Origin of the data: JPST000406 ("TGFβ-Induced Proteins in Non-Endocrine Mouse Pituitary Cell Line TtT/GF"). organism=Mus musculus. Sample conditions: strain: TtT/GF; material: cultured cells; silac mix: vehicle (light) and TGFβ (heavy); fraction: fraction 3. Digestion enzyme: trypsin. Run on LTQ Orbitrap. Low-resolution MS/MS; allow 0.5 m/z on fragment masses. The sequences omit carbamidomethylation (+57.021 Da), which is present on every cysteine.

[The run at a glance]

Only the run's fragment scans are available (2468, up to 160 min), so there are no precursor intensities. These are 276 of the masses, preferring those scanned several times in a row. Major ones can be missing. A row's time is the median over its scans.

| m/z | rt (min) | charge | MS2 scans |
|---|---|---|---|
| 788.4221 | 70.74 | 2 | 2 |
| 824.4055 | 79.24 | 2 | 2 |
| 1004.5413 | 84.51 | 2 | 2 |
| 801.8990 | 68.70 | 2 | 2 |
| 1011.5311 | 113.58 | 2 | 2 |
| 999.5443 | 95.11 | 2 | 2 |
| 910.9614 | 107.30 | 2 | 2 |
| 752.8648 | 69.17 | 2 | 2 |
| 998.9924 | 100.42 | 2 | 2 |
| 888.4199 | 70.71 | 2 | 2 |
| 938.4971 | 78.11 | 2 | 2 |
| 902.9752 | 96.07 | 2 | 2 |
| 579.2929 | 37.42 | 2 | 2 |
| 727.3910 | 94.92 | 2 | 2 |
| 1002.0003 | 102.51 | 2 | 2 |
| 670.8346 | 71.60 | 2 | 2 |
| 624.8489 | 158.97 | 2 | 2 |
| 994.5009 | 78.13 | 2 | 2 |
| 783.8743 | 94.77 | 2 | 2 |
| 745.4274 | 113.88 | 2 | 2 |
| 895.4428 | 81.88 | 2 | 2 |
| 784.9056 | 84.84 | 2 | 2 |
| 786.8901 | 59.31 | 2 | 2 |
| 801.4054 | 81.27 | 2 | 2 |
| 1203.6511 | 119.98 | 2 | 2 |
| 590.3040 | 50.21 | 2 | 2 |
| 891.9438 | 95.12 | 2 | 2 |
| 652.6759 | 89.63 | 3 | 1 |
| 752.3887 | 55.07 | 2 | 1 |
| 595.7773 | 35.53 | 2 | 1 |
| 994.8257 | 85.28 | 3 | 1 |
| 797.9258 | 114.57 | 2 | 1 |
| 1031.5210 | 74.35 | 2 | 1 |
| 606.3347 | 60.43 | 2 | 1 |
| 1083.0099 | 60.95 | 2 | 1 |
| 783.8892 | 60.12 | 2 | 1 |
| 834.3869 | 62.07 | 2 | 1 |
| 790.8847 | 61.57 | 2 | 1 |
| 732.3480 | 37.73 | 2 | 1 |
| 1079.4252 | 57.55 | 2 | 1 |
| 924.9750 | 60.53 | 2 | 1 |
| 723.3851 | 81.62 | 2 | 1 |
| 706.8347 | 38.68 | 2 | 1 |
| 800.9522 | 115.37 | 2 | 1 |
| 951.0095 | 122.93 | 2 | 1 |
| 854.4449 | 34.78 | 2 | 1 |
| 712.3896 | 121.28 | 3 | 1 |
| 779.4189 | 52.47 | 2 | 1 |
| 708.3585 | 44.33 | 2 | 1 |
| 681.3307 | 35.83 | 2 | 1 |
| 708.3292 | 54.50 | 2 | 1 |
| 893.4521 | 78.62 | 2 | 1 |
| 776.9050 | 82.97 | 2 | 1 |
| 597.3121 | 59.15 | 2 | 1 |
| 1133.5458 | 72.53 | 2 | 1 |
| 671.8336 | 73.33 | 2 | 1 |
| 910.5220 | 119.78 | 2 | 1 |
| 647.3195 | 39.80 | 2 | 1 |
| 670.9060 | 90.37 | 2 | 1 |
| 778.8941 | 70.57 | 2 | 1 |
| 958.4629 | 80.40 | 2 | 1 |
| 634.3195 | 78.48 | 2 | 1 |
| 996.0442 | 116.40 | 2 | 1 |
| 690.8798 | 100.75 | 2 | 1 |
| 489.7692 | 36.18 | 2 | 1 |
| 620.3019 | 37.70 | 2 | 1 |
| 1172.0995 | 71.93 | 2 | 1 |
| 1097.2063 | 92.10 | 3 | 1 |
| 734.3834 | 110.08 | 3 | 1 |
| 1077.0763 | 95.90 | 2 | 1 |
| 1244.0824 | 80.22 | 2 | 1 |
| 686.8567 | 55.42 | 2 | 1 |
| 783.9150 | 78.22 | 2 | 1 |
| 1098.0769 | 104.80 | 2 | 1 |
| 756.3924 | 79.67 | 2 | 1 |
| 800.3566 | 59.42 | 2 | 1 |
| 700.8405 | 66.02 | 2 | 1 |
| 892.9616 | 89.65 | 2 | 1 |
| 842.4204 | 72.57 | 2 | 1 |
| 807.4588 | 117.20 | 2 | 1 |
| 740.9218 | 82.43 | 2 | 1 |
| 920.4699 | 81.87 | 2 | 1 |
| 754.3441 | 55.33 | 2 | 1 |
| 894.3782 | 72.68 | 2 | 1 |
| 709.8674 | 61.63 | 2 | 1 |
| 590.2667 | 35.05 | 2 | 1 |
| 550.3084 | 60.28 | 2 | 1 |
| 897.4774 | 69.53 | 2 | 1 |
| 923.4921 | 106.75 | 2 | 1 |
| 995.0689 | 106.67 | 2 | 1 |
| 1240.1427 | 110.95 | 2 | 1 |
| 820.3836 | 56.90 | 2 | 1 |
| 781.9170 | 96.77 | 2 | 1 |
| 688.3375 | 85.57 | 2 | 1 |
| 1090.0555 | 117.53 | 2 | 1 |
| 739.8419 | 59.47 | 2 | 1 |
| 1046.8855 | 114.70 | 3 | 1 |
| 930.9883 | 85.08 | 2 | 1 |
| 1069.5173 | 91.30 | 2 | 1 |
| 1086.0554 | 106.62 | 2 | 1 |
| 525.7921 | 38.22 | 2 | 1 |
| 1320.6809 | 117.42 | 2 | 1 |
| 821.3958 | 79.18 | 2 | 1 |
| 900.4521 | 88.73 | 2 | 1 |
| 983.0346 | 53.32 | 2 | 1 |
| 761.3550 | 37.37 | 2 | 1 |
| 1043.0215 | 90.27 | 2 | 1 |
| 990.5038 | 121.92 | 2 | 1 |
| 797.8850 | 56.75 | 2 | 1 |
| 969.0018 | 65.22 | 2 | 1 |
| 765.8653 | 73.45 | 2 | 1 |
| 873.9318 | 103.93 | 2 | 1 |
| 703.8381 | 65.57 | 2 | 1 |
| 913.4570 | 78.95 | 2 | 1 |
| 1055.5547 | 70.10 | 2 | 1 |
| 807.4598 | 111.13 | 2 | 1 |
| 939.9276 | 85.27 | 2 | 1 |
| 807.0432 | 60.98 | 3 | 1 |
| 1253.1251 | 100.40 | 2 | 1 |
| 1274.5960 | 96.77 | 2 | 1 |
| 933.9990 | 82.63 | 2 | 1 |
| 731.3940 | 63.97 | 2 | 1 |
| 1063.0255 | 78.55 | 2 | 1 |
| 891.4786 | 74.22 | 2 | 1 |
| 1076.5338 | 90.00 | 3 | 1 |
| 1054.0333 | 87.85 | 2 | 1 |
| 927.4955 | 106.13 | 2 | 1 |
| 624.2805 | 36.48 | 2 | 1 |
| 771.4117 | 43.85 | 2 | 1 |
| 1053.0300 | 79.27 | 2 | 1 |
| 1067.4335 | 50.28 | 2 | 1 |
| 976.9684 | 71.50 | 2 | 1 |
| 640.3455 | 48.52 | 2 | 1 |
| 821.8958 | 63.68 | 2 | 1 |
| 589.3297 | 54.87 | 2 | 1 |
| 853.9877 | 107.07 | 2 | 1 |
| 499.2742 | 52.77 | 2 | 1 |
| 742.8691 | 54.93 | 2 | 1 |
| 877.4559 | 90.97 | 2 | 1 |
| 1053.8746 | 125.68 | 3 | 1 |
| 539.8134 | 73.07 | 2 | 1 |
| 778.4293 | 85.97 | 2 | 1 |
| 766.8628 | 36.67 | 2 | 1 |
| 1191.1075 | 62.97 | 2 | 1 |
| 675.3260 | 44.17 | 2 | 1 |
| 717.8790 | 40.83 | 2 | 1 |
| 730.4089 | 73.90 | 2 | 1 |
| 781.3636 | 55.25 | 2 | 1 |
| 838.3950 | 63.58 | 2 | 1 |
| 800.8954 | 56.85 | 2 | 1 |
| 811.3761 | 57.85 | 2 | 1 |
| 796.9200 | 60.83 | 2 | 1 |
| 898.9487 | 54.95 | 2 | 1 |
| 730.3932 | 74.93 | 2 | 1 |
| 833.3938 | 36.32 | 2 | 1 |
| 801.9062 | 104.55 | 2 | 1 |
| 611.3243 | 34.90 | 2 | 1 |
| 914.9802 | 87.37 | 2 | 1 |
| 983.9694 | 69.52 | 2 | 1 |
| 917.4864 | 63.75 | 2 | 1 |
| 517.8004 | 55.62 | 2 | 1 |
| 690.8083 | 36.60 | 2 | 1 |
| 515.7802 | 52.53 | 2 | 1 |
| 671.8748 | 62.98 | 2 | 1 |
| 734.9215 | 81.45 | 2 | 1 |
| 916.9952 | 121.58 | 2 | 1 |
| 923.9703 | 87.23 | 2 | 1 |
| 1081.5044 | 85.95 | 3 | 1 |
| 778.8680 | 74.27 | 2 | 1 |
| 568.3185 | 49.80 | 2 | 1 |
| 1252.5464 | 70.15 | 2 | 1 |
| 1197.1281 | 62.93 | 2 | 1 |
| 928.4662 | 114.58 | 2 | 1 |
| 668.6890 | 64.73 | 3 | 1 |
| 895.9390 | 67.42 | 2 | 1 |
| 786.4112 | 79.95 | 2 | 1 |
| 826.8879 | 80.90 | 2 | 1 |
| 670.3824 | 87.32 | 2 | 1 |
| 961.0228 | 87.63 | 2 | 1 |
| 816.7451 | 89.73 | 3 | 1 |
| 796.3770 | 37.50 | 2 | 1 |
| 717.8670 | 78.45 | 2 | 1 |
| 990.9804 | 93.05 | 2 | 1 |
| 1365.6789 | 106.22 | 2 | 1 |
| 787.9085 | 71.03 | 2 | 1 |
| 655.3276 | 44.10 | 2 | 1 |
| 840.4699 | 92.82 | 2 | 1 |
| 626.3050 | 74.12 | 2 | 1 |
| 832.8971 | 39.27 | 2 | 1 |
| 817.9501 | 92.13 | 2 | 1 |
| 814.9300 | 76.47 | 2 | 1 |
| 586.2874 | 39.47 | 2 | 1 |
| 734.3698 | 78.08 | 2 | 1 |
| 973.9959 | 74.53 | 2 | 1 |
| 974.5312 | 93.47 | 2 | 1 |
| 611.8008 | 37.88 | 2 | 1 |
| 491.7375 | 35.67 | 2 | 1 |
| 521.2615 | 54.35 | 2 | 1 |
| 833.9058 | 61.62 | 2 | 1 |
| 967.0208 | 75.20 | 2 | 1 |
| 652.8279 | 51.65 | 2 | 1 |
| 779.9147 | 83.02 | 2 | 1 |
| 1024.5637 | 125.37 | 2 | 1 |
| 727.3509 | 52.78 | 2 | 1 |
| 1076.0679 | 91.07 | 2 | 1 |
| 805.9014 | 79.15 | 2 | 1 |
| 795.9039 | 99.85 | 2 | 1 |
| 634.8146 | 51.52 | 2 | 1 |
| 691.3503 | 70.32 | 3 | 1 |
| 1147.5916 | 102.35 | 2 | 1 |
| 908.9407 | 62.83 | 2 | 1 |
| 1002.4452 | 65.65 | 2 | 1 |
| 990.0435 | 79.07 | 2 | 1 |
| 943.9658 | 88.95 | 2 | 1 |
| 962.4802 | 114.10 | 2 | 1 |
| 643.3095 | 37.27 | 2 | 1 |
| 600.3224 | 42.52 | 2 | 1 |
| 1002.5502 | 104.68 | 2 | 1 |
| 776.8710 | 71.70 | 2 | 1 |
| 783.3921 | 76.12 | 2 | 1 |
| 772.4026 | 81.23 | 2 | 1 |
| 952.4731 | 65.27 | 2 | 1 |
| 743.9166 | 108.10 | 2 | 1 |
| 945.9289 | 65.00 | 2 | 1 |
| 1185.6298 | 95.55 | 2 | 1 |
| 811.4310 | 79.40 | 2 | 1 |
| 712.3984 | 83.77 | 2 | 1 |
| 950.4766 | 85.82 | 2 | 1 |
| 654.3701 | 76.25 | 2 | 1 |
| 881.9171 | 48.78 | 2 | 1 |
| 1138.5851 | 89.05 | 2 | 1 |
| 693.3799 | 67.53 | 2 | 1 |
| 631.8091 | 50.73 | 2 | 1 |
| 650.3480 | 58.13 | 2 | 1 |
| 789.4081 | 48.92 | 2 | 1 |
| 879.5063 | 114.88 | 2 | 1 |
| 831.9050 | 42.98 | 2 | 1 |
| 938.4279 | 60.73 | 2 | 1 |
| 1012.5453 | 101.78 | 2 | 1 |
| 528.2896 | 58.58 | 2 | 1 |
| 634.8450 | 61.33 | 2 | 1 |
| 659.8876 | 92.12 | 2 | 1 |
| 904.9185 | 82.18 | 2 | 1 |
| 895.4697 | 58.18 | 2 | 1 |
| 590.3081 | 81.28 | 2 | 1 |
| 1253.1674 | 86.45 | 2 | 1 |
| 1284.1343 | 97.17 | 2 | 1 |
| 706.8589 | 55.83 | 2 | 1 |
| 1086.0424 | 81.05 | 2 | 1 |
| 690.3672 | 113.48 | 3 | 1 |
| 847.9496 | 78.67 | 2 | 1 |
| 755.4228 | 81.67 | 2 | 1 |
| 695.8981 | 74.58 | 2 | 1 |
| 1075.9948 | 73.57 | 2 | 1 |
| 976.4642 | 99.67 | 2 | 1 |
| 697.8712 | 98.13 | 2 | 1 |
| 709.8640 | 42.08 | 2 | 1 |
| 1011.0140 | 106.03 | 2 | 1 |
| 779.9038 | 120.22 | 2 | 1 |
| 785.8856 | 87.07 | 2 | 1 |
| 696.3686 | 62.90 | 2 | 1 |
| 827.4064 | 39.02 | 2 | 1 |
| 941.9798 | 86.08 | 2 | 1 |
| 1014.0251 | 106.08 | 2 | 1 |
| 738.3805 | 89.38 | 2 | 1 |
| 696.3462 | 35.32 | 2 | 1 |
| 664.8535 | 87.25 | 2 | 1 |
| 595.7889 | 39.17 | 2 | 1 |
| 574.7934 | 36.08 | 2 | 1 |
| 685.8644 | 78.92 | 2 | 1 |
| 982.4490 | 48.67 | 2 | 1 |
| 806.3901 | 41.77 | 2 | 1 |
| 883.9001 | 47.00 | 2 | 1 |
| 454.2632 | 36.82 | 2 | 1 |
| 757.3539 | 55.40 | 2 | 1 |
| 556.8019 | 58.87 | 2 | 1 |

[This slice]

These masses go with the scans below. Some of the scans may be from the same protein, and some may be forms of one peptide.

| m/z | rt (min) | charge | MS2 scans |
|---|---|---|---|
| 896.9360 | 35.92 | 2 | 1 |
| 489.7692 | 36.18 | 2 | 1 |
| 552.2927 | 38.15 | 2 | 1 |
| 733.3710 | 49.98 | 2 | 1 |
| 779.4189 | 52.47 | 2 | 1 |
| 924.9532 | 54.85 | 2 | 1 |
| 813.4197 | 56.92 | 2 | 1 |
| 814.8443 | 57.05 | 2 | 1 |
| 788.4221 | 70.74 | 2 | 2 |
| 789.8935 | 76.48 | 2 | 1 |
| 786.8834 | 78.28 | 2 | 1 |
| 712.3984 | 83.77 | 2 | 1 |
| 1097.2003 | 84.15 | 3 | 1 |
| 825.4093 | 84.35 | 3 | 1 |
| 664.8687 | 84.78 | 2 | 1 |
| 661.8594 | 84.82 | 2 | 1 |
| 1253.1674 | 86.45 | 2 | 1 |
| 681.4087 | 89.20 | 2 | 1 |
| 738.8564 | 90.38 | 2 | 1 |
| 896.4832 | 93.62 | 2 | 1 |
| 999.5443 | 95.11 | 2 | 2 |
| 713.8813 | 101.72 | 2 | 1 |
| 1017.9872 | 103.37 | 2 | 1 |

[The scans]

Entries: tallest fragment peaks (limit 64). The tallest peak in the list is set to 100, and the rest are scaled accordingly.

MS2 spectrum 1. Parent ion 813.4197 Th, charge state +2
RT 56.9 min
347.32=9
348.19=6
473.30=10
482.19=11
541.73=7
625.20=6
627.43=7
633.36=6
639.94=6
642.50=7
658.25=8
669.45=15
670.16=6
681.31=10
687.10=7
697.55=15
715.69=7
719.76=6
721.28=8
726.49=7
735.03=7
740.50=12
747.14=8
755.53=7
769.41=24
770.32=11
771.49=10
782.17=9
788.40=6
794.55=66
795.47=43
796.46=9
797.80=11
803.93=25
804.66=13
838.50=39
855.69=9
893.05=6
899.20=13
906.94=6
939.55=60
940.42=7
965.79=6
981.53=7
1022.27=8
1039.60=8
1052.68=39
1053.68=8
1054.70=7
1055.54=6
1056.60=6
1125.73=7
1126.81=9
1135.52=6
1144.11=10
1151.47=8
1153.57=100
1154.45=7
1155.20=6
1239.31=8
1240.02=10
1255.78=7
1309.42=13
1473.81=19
Leading candidate: STQGVTLTDLQEAEK[Label:13C(6)]
Certainty: very high, 99%
Other contenders: nothing close
Protein: Protein phosphatase 1 regulatory subunit 12A (Ppp1r12a, Q9DBR7) (or a close relative)
Matched peaks: 482.19: y4 | 838.50: y7 | 939.55: y8 | 1052.68: y9 | 1153.57: y10 | 473.30: b5 | 788.40: b8 | 1473.81: b14 | 1135.52: y10-18 | 669.45: b7-18 | 1126.81: b11-18 | 1255.78: b12-18 | 804.66: precursor-18(2+) | 940.42: y8 M+1 | 1053.68: y9 M+1 | 1154.45: y10 M+1

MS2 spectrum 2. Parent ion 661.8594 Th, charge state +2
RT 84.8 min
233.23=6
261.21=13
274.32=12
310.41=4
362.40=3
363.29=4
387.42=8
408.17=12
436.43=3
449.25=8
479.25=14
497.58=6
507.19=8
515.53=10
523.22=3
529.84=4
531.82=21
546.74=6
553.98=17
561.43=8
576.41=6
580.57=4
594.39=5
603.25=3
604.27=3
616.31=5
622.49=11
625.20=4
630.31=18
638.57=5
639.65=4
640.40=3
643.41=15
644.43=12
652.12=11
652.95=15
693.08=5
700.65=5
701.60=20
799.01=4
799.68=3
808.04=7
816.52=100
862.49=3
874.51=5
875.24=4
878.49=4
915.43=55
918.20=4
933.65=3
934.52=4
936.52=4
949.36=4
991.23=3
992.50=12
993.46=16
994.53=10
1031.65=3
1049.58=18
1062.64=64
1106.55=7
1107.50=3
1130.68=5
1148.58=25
Leading candidate: FLFVDADQIVR
Certainty: very high, 99%
Other contenders: nothing close
Protein: UDP-glucose:glycoprotein glucosyltransferase 1 (Uggt1, Q6P5E4)
Matched peaks: 274.32: y2 | 387.42: y3 | 515.53: y4 | 630.31: y5 | 701.60: y6 | 816.52: y7 | 915.43: y8 | 1062.64: y9 | 531.82: y9(2+) | 261.21: b2 | 408.17: b3 | 622.49: b5 | 936.52: b8 | 1049.58: b9 | 1148.58: b10 | 1031.65: b9-18 | 1130.68: b10-18 | 233.23: a2 | 479.25: a4 | 594.39: a5 | 652.95: precursor-18(2+)

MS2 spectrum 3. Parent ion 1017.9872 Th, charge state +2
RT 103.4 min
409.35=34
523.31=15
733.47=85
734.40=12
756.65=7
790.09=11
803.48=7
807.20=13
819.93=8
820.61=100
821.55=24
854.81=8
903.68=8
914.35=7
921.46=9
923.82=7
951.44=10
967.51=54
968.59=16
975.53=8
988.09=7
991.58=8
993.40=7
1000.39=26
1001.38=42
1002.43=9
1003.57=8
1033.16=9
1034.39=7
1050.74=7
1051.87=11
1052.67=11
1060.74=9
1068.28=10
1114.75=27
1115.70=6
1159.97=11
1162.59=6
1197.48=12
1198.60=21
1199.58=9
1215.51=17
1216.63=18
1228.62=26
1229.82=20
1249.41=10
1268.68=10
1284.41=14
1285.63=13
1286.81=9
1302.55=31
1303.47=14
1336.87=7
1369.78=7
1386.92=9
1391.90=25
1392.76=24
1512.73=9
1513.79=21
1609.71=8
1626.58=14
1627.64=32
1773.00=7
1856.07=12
Leading candidate: ATENDIYNFFSPLNPMR[Label:13C(6)]
Certainty: very high, 99%
Other contenders: nothing close
Protein: Heterogeneous nuclear ribonucleoprotein H2 (Hnrnph2, P70333)
Matched peaks: 409.35: y3 | 523.31: y4 | 733.47: y6 | 820.61: y7 | 967.51: y8 | 1114.75: y9 | 1228.62: y10 | 1391.90: y11 | 807.20: b7 | 921.46: b8 | 1068.28: b9 | 1215.51: b10 | 1302.55: b11 | 1512.73: b13 | 1626.58: b14 | 803.48: y7-17 | 1197.48: b10-18 | 1198.60: b10-17 | 1609.71: b14-17 | 734.40: y6 M+1 | 821.55: y7 M+1 | 968.59: y8 M+1 | 1115.70: y9 M+1 | 1199.58: b10-17 M+1 | 1303.47: b11 M+1 | 1392.76: y11 M+1

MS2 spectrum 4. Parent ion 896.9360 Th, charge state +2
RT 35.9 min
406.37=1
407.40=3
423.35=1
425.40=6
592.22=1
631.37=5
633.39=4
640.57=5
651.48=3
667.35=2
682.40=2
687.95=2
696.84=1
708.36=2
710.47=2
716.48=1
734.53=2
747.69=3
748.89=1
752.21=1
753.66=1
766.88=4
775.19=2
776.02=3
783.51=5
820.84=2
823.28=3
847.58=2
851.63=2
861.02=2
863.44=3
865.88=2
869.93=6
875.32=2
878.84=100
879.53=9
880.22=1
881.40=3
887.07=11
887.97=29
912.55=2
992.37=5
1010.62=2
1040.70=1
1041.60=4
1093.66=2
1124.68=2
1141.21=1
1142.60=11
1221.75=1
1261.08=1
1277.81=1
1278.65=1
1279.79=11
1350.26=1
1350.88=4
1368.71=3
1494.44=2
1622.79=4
Leading candidate: ELGTLHTEETQEGSQK[Label:13C(6)]
Certainty: very high, 99%
Other contenders: nothing close
Protein: UDP-glucose:glycoprotein glucosyltransferase 1 (Uggt1, Q6P5E4)
Matched peaks: 425.40: y4 | 682.40: y6 | 783.51: y7 | 1041.60: y9 | 1142.60: y10 | 1279.79: y11 | 640.57: y11(2+) | 747.69: y13(2+) | 776.02: y14(2+) | 651.48: b6 | 881.40: b8 | 1010.62: b9 | 1368.71: b12 | 407.40: y4-18 | 631.37: y11-18(2+) | 687.95: y12-18(2+) | 633.39: b6-18 | 734.53: b7-18 | 863.44: b8-18 | 1093.66: b10-18 | 1622.79: b15-18 | 887.97: precursor-18(2+)

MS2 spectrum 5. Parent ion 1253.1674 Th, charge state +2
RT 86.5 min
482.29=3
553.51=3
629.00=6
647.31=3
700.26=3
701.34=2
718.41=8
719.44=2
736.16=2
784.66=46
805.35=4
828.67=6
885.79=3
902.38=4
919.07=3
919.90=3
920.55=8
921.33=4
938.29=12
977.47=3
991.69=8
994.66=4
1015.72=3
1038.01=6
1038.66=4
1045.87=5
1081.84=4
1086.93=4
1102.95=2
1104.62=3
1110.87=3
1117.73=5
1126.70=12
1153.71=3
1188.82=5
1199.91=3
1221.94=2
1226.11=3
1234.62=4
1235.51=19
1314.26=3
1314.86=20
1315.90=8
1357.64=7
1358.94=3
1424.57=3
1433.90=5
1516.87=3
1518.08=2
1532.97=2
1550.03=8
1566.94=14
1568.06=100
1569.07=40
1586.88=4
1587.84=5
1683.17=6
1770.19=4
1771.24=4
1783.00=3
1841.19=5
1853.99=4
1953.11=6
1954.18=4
Leading candidate: EATESFASDPILYR[Label:13C(6)]PVAVALDTK[Label:13C(6)]
Certainty: very high, 99%
Other contenders: nothing close
Protein: Pyruvate kinase PKM (Pkm, P52480)
Matched peaks: 482.29: y4 | 553.51: y5 | 1081.84: y10 | 1568.06: y14 | 784.66: y14(2+) | 1683.17: y15 | 1770.19: y16 | 885.79: y16(2+) | 1841.19: y17 | 994.66: y18(2+) | 1188.82: y22(2+) | 938.29: b9 | 1424.57: b13 | 1586.88: b14 | 1783.00: b16 | 1853.99: b17 | 1953.11: b18 | 1126.70: b21(2+) | 1550.03: y14-18 | 647.31: b6-18 | 718.41: b7-18 | 805.35: b8-18 | 920.55: b9-18 | 719.44: b7-18 M+1 | 1569.07: y14 M+1 | 1771.24: y16 M+1 | 1954.18: b18 M+1

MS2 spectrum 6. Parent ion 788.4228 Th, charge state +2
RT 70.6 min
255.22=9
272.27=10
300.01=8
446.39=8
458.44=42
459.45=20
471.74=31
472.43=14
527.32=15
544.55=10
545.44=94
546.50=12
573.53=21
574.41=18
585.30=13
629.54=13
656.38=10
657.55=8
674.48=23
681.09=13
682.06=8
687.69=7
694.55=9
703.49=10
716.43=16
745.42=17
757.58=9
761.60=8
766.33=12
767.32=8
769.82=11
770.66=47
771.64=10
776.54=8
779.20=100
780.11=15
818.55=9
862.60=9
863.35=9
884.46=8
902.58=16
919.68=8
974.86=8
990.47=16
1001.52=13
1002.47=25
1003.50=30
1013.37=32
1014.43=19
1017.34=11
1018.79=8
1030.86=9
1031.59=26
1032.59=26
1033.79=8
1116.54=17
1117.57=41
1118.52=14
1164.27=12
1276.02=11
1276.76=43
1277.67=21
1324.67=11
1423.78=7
Leading candidate: WIGSETDLEPPVVK[Label:13C(6)]
Certainty: very high, 99%
Other contenders: nothing close
Protein: Protein phosphatase 1 regulatory subunit 12A (Ppp1r12a, Q9DBR7)
Matched peaks: 545.44: y5 | 902.58: y8 | 1276.76: y12 | 1031.59: b9 | 1324.67: b12 | 1423.78: b13 | 656.38: b6-18 | 884.46: b8-18 | 272.27: a2 | 674.48: y6 or b6 | 1003.50: y9 or a9 | 779.20: precursor-18(2+) | 546.50: y5 M+1 | 1277.67: y12 M+1

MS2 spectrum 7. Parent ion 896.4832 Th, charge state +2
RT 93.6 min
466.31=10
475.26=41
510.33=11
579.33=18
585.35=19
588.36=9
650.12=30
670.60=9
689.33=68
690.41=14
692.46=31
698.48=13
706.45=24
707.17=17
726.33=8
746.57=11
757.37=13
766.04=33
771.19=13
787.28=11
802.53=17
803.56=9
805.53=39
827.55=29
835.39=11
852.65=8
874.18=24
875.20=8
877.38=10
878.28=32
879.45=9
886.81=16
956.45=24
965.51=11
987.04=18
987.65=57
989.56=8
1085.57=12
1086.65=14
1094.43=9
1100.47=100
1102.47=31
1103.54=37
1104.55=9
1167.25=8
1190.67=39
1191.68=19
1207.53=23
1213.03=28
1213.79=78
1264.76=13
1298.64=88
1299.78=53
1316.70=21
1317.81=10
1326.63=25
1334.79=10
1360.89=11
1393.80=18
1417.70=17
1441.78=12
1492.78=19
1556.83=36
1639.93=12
Leading candidate: TK[Label:13C(6)]DDIIICEIGEVFK[Label:13C(6)]
Certainty: very high, 99%
Other contenders: nothing close
Protein: Sorting and assembly machinery component 50 homolog (Samm50, Q8BGH2)
Matched peaks: 585.35: y5 | 698.48: y6 | 827.55: y7 | 987.65: y8 | 1100.47: y9 | 1213.79: y10 | 1326.63: y11 | 1441.78: y12 | 1556.83: y13 | 466.31: b4 | 579.33: b5 | 692.46: b6 | 805.53: b7 | 965.51: b8 | 1094.43: b9 | 1207.53: b10 | 1264.76: b11 | 1393.80: b12 | 1492.78: b13 | 1639.93: b14 | 510.33: y4-18 | 1190.67: b10-17 | 1191.68: b10-17 M+1

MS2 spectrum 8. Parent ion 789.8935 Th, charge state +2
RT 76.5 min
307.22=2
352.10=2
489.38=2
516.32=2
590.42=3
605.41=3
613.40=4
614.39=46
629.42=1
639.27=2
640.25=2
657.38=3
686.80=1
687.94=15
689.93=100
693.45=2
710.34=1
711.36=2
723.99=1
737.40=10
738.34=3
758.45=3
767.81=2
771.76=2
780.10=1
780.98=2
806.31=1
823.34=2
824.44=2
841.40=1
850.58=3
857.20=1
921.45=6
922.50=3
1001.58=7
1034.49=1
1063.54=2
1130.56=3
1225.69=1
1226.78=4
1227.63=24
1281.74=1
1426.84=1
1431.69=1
Leading candidate: FGFPEGSVELYAEK[Label:13C(6)]
Certainty: very high, 99%
Other contenders: nothing close
Protein: Small ribosomal subunit protein uS3 (Rps3, P62908)
Matched peaks: 516.32: y4 | 629.42: y5 | 758.45: y6 | 1001.58: y9 | 1130.56: y10 | 1227.63: y11 | 614.39: y11(2+) | 687.94: y12(2+) | 1063.54: b10 | 1226.78: b11 | 605.41: y11-18(2+)

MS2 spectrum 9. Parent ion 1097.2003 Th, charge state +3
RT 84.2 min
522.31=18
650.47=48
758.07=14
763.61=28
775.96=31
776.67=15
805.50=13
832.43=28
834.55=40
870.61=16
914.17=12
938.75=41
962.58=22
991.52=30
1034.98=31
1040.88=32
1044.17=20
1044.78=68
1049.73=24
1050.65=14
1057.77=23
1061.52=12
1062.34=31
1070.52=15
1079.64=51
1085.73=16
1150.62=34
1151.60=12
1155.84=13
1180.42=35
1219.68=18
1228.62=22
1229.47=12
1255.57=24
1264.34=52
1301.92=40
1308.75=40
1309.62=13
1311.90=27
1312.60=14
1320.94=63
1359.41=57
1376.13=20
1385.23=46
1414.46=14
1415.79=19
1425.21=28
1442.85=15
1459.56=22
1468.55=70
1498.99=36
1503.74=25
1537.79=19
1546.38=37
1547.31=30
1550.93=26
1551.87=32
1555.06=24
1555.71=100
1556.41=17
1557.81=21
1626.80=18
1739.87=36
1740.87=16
Leading candidate: AVLASMDNENMHTPDIGGQGTTSQAIQDIIR[Label:13C(6)]
Certainty: very high, 99%
Other contenders: nothing close
Protein: Isocitrate dehydrogenase [NAD] subunit gamma 1, mitochondrial (Idh3g, P70404)
Matched peaks: 522.31: y4 | 650.47: y5 | 763.61: y6 | 834.55: y7 | 962.58: y8 | 1049.73: y9 | 1150.62: y10 | 1308.75: y12 | 1550.93: y15 | 775.96: y15(2+) | 832.43: y16(2+) | 938.75: y18(2+) | 1057.77: y20(2+) | 1180.42: y22(2+) | 1301.92: y24(2+) | 1359.41: y25(2+) | 1468.55: y27(2+) | 1503.74: y28(2+) | 1040.88: y29(3+) | 1626.80: b15 | 1739.87: b16 | 870.61: b16(2+) | 991.52: b19(2+) | 1070.52: b21(2+) | 1228.62: b24(2+) | 1264.34: b25(2+) | 1320.94: b26(2+) | 1498.99: b29(2+) | 1555.71: b30(2+) | 1415.79: y26-18(2+) | 1061.52: b21-18(2+) | 1219.68: b24-18(2+) | 1546.38: b30-18(2+) | 1376.13: b27-17(2+) or b27-18(2+) | 1050.65: y9 M+1 | 1151.60: y10 M+1 | 1309.62: y12 M+1 | 1740.87: b16 M+1

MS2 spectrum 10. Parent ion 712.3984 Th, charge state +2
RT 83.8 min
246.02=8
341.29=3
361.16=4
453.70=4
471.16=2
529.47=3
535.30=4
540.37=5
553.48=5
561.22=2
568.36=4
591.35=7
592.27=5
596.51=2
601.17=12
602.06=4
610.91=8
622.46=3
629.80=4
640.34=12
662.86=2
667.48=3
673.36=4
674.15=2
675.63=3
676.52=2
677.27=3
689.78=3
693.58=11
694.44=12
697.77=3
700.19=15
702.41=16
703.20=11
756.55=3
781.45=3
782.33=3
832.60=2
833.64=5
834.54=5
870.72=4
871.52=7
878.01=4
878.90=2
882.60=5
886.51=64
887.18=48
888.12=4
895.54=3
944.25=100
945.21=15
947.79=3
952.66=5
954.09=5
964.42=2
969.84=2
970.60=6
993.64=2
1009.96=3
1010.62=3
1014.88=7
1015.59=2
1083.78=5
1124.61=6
Leading candidate: GALVIVNDLGGDFK[Label:13C(6)]
Certainty: high, 90%
Other contenders: nothing close
Protein: Peroxisomal multifunctional enzyme type 2 (Hsd17b4, P51660)
Matched peaks: 529.47: y5 | 871.52: y8 | 970.60: y9 | 341.29: b4 | 553.48: b6 | 667.48: b7 | 895.54: b9 | 1124.61: b12

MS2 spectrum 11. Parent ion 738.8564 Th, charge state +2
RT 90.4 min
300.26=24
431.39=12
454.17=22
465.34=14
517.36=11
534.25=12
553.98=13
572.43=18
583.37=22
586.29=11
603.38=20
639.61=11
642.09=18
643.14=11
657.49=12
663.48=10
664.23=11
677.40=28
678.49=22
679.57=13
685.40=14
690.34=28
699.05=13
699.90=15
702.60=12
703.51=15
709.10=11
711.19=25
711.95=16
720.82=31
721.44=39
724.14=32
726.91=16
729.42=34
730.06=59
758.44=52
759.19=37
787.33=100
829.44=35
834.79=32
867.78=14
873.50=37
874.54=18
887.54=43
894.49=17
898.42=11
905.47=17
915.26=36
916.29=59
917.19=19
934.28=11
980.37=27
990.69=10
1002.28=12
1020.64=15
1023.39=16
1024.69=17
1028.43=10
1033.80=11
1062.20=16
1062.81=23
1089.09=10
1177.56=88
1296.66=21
Leading candidate: LWDFQGFECIR[Label:13C(6)]
Certainty: very high, 99%
Other contenders: nothing close
Protein: Platelet-activating factor acetylhydrolase IB subunit beta (Pafah1b1, P63005)
Matched peaks: 454.17: y3 | 583.37: y4 | 787.33: y6 | 915.26: y7 | 1177.56: y9 | 300.26: b2 | 690.34: b5 | 894.49: b7 | 1023.39: b8 | 1296.66: b10 | 898.42: y7-17 | 534.25: a4 | 730.06: precursor-18(2+)

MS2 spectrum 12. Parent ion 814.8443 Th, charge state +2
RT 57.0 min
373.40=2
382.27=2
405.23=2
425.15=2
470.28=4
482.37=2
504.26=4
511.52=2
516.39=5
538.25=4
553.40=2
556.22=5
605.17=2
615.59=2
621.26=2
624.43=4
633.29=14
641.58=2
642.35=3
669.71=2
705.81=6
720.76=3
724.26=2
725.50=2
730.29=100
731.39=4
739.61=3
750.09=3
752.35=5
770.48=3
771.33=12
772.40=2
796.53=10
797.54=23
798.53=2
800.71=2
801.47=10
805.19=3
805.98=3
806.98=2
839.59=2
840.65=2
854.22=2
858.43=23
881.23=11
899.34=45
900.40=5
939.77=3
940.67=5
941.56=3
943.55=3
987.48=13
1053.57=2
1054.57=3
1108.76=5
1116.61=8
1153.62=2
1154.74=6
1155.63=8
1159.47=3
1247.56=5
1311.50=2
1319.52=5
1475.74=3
Leading candidate: AFYMEEGAPYCER[Label:13C(6)]
Certainty: very high, 99%
Other contenders: nothing close
Protein: PDZ and LIM domain protein 7 (Pdlim7, Q3TJD7)
Matched peaks: 470.28: y3 | 633.29: y4 | 730.29: y5 | 801.47: y6 | 858.43: y7 | 987.48: y8 | 1116.61: y9 | 1247.56: y10 | 705.81: y11(2+) | 382.27: b3 | 642.35: b5 | 771.33: b6 | 899.34: b8 | 1159.47: b10 | 1319.52: b11 | 731.39: y5 M+1 | 772.40: b6 M+1 | 900.40: b8 M+1

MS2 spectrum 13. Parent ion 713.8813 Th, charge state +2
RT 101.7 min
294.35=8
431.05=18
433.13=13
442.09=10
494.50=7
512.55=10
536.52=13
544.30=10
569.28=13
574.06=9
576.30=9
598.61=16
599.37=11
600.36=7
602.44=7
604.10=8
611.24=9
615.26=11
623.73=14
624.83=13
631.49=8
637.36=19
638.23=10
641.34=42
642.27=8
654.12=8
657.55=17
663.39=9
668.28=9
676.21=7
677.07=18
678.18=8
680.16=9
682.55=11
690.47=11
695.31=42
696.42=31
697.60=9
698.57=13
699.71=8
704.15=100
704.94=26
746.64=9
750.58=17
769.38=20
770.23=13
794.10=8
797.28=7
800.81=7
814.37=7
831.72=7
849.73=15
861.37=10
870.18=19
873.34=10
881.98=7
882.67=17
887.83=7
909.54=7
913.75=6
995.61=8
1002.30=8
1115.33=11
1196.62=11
Leading candidate: TEMSEVLTEILR[Label:13C(6)]
Certainty: very high, 99%
Other contenders: nothing close
Protein: Mitochondrial import inner membrane translocase subunit TIM44 (Timm44, O35857)
Matched peaks: 294.35: y2 | 536.52: y4 | 637.36: y5 | 750.58: y6 | 849.73: y7 | 1196.62: y10 | 663.39: y11(2+) | 831.72: y7-18 | 873.34: b8-18 | 638.23: y5 M+1

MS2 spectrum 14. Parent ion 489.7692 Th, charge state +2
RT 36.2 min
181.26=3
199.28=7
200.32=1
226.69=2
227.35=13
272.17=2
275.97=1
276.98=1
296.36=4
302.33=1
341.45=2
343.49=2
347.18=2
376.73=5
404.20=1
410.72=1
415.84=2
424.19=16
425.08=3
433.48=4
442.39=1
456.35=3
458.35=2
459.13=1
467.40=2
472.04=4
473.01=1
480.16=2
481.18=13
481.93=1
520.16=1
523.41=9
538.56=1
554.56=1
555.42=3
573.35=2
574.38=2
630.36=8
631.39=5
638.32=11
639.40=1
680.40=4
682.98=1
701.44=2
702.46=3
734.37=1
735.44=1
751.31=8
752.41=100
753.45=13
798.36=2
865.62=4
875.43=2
Leading candidate: ILNDVQDR[Label:13C(6)]
Certainty: very high, 99%
Other contenders: nothing close
Protein: ATP-dependent RNA helicase DDX39A (Ddx39a, Q8VDW0) (or a close relative)
Matched peaks: 181.26: y1 | 296.36: y2 | 424.19: y3 | 523.41: y4 | 638.32: y5 | 752.41: y6 | 865.62: y7 | 433.48: y7(2+) | 227.35: b2 | 456.35: b4 | 555.42: b5 | 798.36: b7 | 199.28: a2 | 481.18: precursor-18(2+) | 425.08: y3 M+1 | 639.40: y5 M+1 | 753.45: y6 M+1

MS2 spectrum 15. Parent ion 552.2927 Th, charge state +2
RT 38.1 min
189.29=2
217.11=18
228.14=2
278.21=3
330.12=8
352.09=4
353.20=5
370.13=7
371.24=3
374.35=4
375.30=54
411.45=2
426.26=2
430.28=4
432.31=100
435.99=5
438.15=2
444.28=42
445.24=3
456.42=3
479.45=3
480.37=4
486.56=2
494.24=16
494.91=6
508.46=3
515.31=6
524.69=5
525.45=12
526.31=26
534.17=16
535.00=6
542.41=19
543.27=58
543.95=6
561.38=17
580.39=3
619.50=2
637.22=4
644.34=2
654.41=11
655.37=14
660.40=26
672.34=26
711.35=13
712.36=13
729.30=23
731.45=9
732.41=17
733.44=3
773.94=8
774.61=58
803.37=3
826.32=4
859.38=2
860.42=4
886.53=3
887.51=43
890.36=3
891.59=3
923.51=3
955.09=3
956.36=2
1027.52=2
Leading candidate: SEINVEGPPR[Label:13C(6)]
Certainty: very high, 99%
Other contenders: nothing close
Protein: Basigin (Bsg, P18572)
Matched peaks: 278.21: y2 | 375.30: y3 | 432.31: y4 | 561.38: y5 | 660.40: y6 | 774.61: y7 | 887.51: y8 | 217.11: b2 | 330.12: b3 | 444.28: b4 | 672.34: b6 | 729.30: b7 | 826.32: b8 | 923.51: b9 | 426.26: b4-18 | 526.31: b5-17 | 654.41: b6-18 | 655.37: b6-17 | 711.35: b7-18 | 515.31: a5 | 644.34: a6 | 445.24: b4 M+1

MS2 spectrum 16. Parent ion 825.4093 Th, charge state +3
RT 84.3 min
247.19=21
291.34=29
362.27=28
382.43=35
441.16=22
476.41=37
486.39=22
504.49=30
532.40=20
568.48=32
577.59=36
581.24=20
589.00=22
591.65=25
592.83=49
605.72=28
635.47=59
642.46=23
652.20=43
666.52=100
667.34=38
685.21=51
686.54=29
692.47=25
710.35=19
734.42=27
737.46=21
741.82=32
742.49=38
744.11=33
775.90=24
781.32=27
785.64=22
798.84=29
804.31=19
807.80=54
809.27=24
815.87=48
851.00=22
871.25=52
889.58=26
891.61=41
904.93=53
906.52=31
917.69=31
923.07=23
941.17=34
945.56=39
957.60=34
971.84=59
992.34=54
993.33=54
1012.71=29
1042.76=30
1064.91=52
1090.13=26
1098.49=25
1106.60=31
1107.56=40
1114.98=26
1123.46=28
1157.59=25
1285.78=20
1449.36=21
Leading candidate: FVDGLMIHSGDPVNYYVDTAVR[Label:13C(6)]
Certainty: very high, 99%
Other contenders: nothing close
Protein: Small ribosomal subunit protein uS3 (Rps3, P62908)
Matched peaks: 666.52: y6 | 992.34: y8 | 1106.60: y9 | 652.20: y11(2+) | 781.32: y14(2+) | 906.52: y16(2+) | 971.84: y17(2+) | 1114.98: y20(2+) | 247.19: b2 | 362.27: b3 | 532.40: b5 | 635.47: b12(2+) | 685.21: b13(2+) | 741.82: b14(2+) | 904.93: b16(2+) | 1098.49: b20(2+) | 945.56: b17-18(2+) | 667.34: y6 M+1

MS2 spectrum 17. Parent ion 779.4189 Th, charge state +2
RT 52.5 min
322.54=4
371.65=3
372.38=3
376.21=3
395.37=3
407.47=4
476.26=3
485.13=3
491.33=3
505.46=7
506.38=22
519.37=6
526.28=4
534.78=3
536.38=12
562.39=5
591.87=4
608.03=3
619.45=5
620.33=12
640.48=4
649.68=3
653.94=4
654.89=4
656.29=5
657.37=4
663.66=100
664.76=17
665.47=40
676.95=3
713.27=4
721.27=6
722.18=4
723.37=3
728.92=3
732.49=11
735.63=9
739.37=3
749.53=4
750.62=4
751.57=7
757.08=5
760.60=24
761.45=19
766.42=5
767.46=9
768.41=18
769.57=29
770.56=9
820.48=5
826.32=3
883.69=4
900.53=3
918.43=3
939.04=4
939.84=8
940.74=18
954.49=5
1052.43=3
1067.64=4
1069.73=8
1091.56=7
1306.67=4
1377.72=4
Leading candidate: LDFLEGDQK[Label:13C(6)]PVER[Label:13C(6)]
Certainty: very high, 99%
Other contenders: nothing close
Protein: Probable rRNA-processing protein EBP2 (Ebna1bp2, Q9D903)
Matched peaks: 506.38: y4 | 640.48: y5 | 768.41: y6 | 883.69: y7 | 940.74: y8 | 1069.73: y9 | 665.47: y11(2+) | 376.21: b3 | 918.43: b8 | 1377.72: b12 | 750.62: y6-18 | 751.57: y6-17 | 900.53: b8-18

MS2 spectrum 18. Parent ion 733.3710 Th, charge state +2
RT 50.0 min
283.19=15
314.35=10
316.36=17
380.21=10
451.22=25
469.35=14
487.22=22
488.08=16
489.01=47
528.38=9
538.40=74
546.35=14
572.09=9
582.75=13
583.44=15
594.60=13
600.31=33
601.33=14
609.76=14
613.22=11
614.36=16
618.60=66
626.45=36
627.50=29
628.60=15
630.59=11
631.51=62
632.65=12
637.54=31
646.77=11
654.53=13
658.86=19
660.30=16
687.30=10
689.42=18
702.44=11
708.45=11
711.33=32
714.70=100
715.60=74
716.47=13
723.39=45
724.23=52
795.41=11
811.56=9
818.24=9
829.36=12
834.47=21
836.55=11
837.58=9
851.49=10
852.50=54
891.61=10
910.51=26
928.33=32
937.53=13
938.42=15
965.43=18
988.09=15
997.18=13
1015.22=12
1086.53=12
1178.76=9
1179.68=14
Leading candidate: GADQEIGSAVSAAQR[Label:13C(6)]
Certainty: very high, 99%
Other contenders: nothing close
Protein: Translation initiation factor eIF2B subunit delta (Eif2b4, Q61749)
Matched peaks: 380.21: y3 | 451.22: y4 | 538.40: y5 | 637.54: y6 | 708.45: y7 | 795.41: y8 | 852.50: y9 | 965.43: y10 | 614.36: b6 | 829.36: b9 | 928.33: b10 | 1086.53: b12 | 834.47: y9-18 | 910.51: b10-18 | 724.23: precursor-18(2+)

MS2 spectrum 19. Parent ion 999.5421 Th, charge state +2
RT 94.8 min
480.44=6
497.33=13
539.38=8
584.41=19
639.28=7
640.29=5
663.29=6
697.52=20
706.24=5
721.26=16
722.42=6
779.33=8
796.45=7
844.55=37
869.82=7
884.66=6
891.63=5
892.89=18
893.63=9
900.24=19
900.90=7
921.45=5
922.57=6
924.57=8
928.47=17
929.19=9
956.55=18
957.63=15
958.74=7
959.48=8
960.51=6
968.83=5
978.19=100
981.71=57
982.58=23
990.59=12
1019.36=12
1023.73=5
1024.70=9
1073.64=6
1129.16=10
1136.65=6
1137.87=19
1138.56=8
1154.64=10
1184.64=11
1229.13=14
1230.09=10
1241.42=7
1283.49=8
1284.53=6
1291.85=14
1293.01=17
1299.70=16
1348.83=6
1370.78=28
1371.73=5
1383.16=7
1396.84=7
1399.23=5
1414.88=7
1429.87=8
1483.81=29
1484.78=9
Leading candidate: QATTIIADNIIFLSDQTK[Label:13C(6)]
Certainty: very high, 99%
Other contenders: nothing close
Protein: Single-stranded DNA-binding protein (Ssbp1, Q8R2K3)
Matched peaks: 584.41: y5 | 697.52: y6 | 844.55: y7 | 957.63: y8 | 1184.64: y10 | 1299.70: y11 | 1370.78: y12 | 1483.81: y13 | 900.24: y16(2+) | 928.47: b9 | 1154.64: b11 | 1414.88: b13 | 796.45: b8-18 | 1023.73: b10-18 | 1136.65: b11-18 | 1396.84: b13-18 | 497.33: y4 or b5-18 | 990.59: precursor-18(2+) | 958.74: y8 M+1 | 1371.73: y12 M+1 | 1484.78: y13 M+1

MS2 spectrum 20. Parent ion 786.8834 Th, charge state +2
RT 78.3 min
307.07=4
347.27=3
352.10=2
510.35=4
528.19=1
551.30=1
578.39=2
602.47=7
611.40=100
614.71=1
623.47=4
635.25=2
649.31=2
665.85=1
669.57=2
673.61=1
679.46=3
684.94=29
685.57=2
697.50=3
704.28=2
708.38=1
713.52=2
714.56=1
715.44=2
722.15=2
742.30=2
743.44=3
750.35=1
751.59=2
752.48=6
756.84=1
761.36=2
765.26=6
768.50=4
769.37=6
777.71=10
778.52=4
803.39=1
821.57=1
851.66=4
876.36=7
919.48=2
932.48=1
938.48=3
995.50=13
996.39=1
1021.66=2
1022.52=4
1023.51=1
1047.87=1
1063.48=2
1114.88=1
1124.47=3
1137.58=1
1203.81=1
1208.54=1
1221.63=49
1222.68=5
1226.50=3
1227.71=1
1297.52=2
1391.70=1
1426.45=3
Compared with scan 8, this peptide measures about 6.02 Da lighter. Recurring here: that scan's b10 and b11. Shifted by that mass: that scan's y4 to 510.35, y5 to 623.47, y6 to 752.48, y9 to 995.50, y10 to 1124.47.
Leading candidate: FGFPEGSVELYAEK
Certainty: very high, 99%
Other contenders: nothing close
Protein: Small ribosomal subunit protein uS3 (Rps3, P62908)
Matched peaks: 347.27: y3 | 510.35: y4 | 623.47: y5 | 752.48: y6 | 851.66: y7 | 938.48: y8 | 995.50: y9 | 1124.47: y10 | 1221.63: y11 | 611.40: y11(2+) | 684.94: y12(2+) | 352.10: b3 | 578.39: b5 | 1063.48: b10 | 1226.50: b11 | 602.47: y11-18(2+) | 777.71: precursor-18(2+) | 996.39: y9 M+1 | 1222.68: y11 M+1

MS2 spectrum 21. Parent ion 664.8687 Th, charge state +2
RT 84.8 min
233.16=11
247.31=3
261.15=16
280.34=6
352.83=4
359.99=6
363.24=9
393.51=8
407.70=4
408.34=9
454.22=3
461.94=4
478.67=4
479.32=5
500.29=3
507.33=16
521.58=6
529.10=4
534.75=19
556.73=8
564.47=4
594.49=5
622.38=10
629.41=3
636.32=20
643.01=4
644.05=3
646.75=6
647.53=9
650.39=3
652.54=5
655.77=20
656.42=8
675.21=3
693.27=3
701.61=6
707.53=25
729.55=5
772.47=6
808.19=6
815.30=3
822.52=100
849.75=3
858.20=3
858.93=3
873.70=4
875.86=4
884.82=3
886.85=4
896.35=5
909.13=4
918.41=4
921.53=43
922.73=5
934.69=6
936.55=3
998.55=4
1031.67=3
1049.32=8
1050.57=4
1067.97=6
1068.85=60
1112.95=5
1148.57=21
Compared with scan 2, this peptide measures about 6.02 Da heavier. Shared peaks include that scan's b2, b3, b5, b8 and b10. Shifted by that mass: scan 2's y2 to 280.34, y3 to 393.51, y4 to 521.58, y5 to 636.32, y6 to 707.53.
Leading candidate: FLFVDADQIVR[Label:13C(6)]
Certainty: very high, 99%
Other contenders: nothing close
Protein: UDP-glucose:glycoprotein glucosyltransferase 1 (Uggt1, Q6P5E4)
Matched peaks: 280.34: y2 | 393.51: y3 | 521.58: y4 | 636.32: y5 | 707.53: y6 | 822.52: y7 | 921.53: y8 | 1068.85: y9 | 534.75: y9(2+) | 261.15: b2 | 408.34: b3 | 507.33: b4 | 622.38: b5 | 936.55: b8 | 1148.57: b10 | 1050.57: y9-18 | 918.41: b8-18 | 1031.67: b9-18 | 233.16: a2 | 479.32: a4 | 655.77: precursor-18(2+) | 922.73: y8 M+1

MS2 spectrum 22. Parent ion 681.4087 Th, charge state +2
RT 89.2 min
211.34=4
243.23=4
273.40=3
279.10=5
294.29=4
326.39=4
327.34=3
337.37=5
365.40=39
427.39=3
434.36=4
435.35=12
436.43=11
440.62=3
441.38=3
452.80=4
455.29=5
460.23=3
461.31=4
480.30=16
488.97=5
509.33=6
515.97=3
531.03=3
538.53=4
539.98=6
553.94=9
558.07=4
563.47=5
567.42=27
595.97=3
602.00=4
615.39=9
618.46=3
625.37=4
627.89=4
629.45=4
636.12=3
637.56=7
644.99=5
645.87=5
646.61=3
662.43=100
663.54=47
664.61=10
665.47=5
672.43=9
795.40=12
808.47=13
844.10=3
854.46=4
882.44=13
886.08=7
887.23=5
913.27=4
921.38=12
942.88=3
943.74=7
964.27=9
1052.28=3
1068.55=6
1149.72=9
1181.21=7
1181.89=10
Leading candidate: VLEVLQLSDALR[Label:13C(6)]
Certainty: very high, 99%
Other contenders: nothing close
Protein: Cysteine--tRNA ligase, cytoplasmic (Cars1, Q9ER72)
Matched peaks: 294.29: y2 | 365.40: y3 | 480.30: y4 | 567.42: y5 | 808.47: y7 | 921.38: y8 | 461.31: y8(2+) | 1149.72: y10 | 795.40: b7 | 882.44: b8 | 1068.55: b10 | 1181.89: b11 | 672.43: precursor-18(2+)

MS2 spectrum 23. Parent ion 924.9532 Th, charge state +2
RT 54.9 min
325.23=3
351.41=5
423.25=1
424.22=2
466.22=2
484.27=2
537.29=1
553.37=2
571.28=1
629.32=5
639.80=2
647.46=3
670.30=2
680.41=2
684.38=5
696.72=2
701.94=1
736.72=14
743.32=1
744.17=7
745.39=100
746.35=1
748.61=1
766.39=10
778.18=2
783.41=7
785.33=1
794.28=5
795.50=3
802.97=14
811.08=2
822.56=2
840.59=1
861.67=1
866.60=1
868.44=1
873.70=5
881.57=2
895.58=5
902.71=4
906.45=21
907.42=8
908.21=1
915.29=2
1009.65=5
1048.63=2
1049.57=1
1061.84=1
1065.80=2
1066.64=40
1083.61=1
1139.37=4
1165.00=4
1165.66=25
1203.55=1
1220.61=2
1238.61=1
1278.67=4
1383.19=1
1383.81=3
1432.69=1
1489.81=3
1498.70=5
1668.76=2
Leading candidate: IMDPNIVGNEHYDVAR[Label:13C(6)]
Certainty: very high, 99%
Other contenders: nothing close
Protein: ATP synthase F(1) complex catalytic subunit beta, mitochondrial (Atp5f1b, P56480)
Matched peaks: 351.41: y3 | 466.22: y4 | 629.32: y5 | 895.58: y7 | 1009.65: y8 | 1066.64: y9 | 1165.66: y10 | 1278.67: y11 | 639.80: y11(2+) | 1489.81: y13 | 745.39: y13(2+) | 802.97: y14(2+) | 684.38: b6 | 783.41: b7 | 1083.61: b10 | 1220.61: b11 | 1383.81: b12 | 1498.70: b13 | 1668.76: b15 | 736.72: y13-18(2+) | 766.39: y6 or b7-17

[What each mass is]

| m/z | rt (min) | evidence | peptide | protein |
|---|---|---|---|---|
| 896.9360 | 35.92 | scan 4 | ELGTLHTEETQEGSQK[Label:13C(6)] | Uggt1 |
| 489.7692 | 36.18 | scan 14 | ILNDVQDR[Label:13C(6)] | Ddx39a (or a close relative) |
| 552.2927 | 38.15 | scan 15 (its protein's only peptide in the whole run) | SEINVEGPPR[Label:13C(6)] | Bsg (rests on one peptide) |
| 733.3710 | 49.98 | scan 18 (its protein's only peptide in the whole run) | GADQEIGSAVSAAQR[Label:13C(6)] | Eif2b4 (rests on one peptide) |
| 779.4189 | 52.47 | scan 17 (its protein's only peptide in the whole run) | LDFLEGDQK[Label:13C(6)]PVER[Label:13C(6)] | Ebna1bp2 (rests on one peptide) |
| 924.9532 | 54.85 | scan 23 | IMDPNIVGNEHYDVAR[Label:13C(6)] | Atp5f1b |
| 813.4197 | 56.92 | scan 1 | STQGVTLTDLQEAEK[Label:13C(6)] | Ppp1r12a (or a close relative) |
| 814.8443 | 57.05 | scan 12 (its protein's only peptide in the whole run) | AFYMEEGAPYCER[Label:13C(6)] | Pdlim7 (rests on one peptide) |
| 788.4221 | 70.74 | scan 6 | WIGSETDLEPPVVK[Label:13C(6)] | Ppp1r12a |
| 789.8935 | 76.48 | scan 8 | FGFPEGSVELYAEK[Label:13C(6)] | Rps3 |
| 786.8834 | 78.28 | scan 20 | FGFPEGSVELYAEK | Rps3 |
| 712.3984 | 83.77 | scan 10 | GALVIVNDLGGDFK[Label:13C(6)] | Hsd17b4 |
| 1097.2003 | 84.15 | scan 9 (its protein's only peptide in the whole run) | AVLASMDNENMHTPDIGGQGTTSQAIQDIIR[Label:13C(6)] | Idh3g (rests on one peptide) |
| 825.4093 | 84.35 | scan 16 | FVDGLMIHSGDPVNYYVDTAVR[Label:13C(6)] | Rps3 |
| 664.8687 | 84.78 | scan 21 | FLFVDADQIVR[Label:13C(6)] | Uggt1 |
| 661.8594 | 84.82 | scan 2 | FLFVDADQIVR | Uggt1 |
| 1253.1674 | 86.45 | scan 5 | EATESFASDPILYR[Label:13C(6)]PVAVALDTK[Label:13C(6)] | Pkm |
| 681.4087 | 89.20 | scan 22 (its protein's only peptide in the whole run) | VLEVLQLSDALR[Label:13C(6)] | Cars1 (rests on one peptide) |
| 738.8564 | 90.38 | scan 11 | LWDFQGFECIR[Label:13C(6)] | Pafah1b1 |
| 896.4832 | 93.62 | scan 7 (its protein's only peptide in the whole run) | TK[Label:13C(6)]DDIIICEIGEVFK[Label:13C(6)] | Samm50 (rests on one peptide) |
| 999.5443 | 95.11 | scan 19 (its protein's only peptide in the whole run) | QATTIIADNIIFLSDQTK[Label:13C(6)] | Ssbp1 (rests on one peptide) |
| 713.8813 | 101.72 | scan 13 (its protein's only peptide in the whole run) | TEMSEVLTEILR[Label:13C(6)] | Timm44 (rests on one peptide) |
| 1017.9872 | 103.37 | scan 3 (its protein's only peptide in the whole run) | ATENDIYNFFSPLNPMR[Label:13C(6)] | Hnrnph2 (rests on one peptide) |

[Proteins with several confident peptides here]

- Scans 1 and 6: 2 peptides of Protein phosphatase 1 regulatory subunit 12A (Ppp1r12a, Q9DBR7). These scans cover residues 17-30 and 693-707 of its 1029 residues. 1 of the peptides could also come from a close relative.
- Scans 2, 4 and 21: 2 peptides of UDP-glucose:glycoprotein glucosyltransferase 1 (Uggt1, Q6P5E4). These scans cover residues 1354-1364 and 1532-1547 of its 1551 residues.
- Scans 8, 16 and 20: 2 peptides of Small ribosomal subunit protein uS3 (Rps3, P62908). These scans cover residues 77-90 and 152-173 of its 243 residues.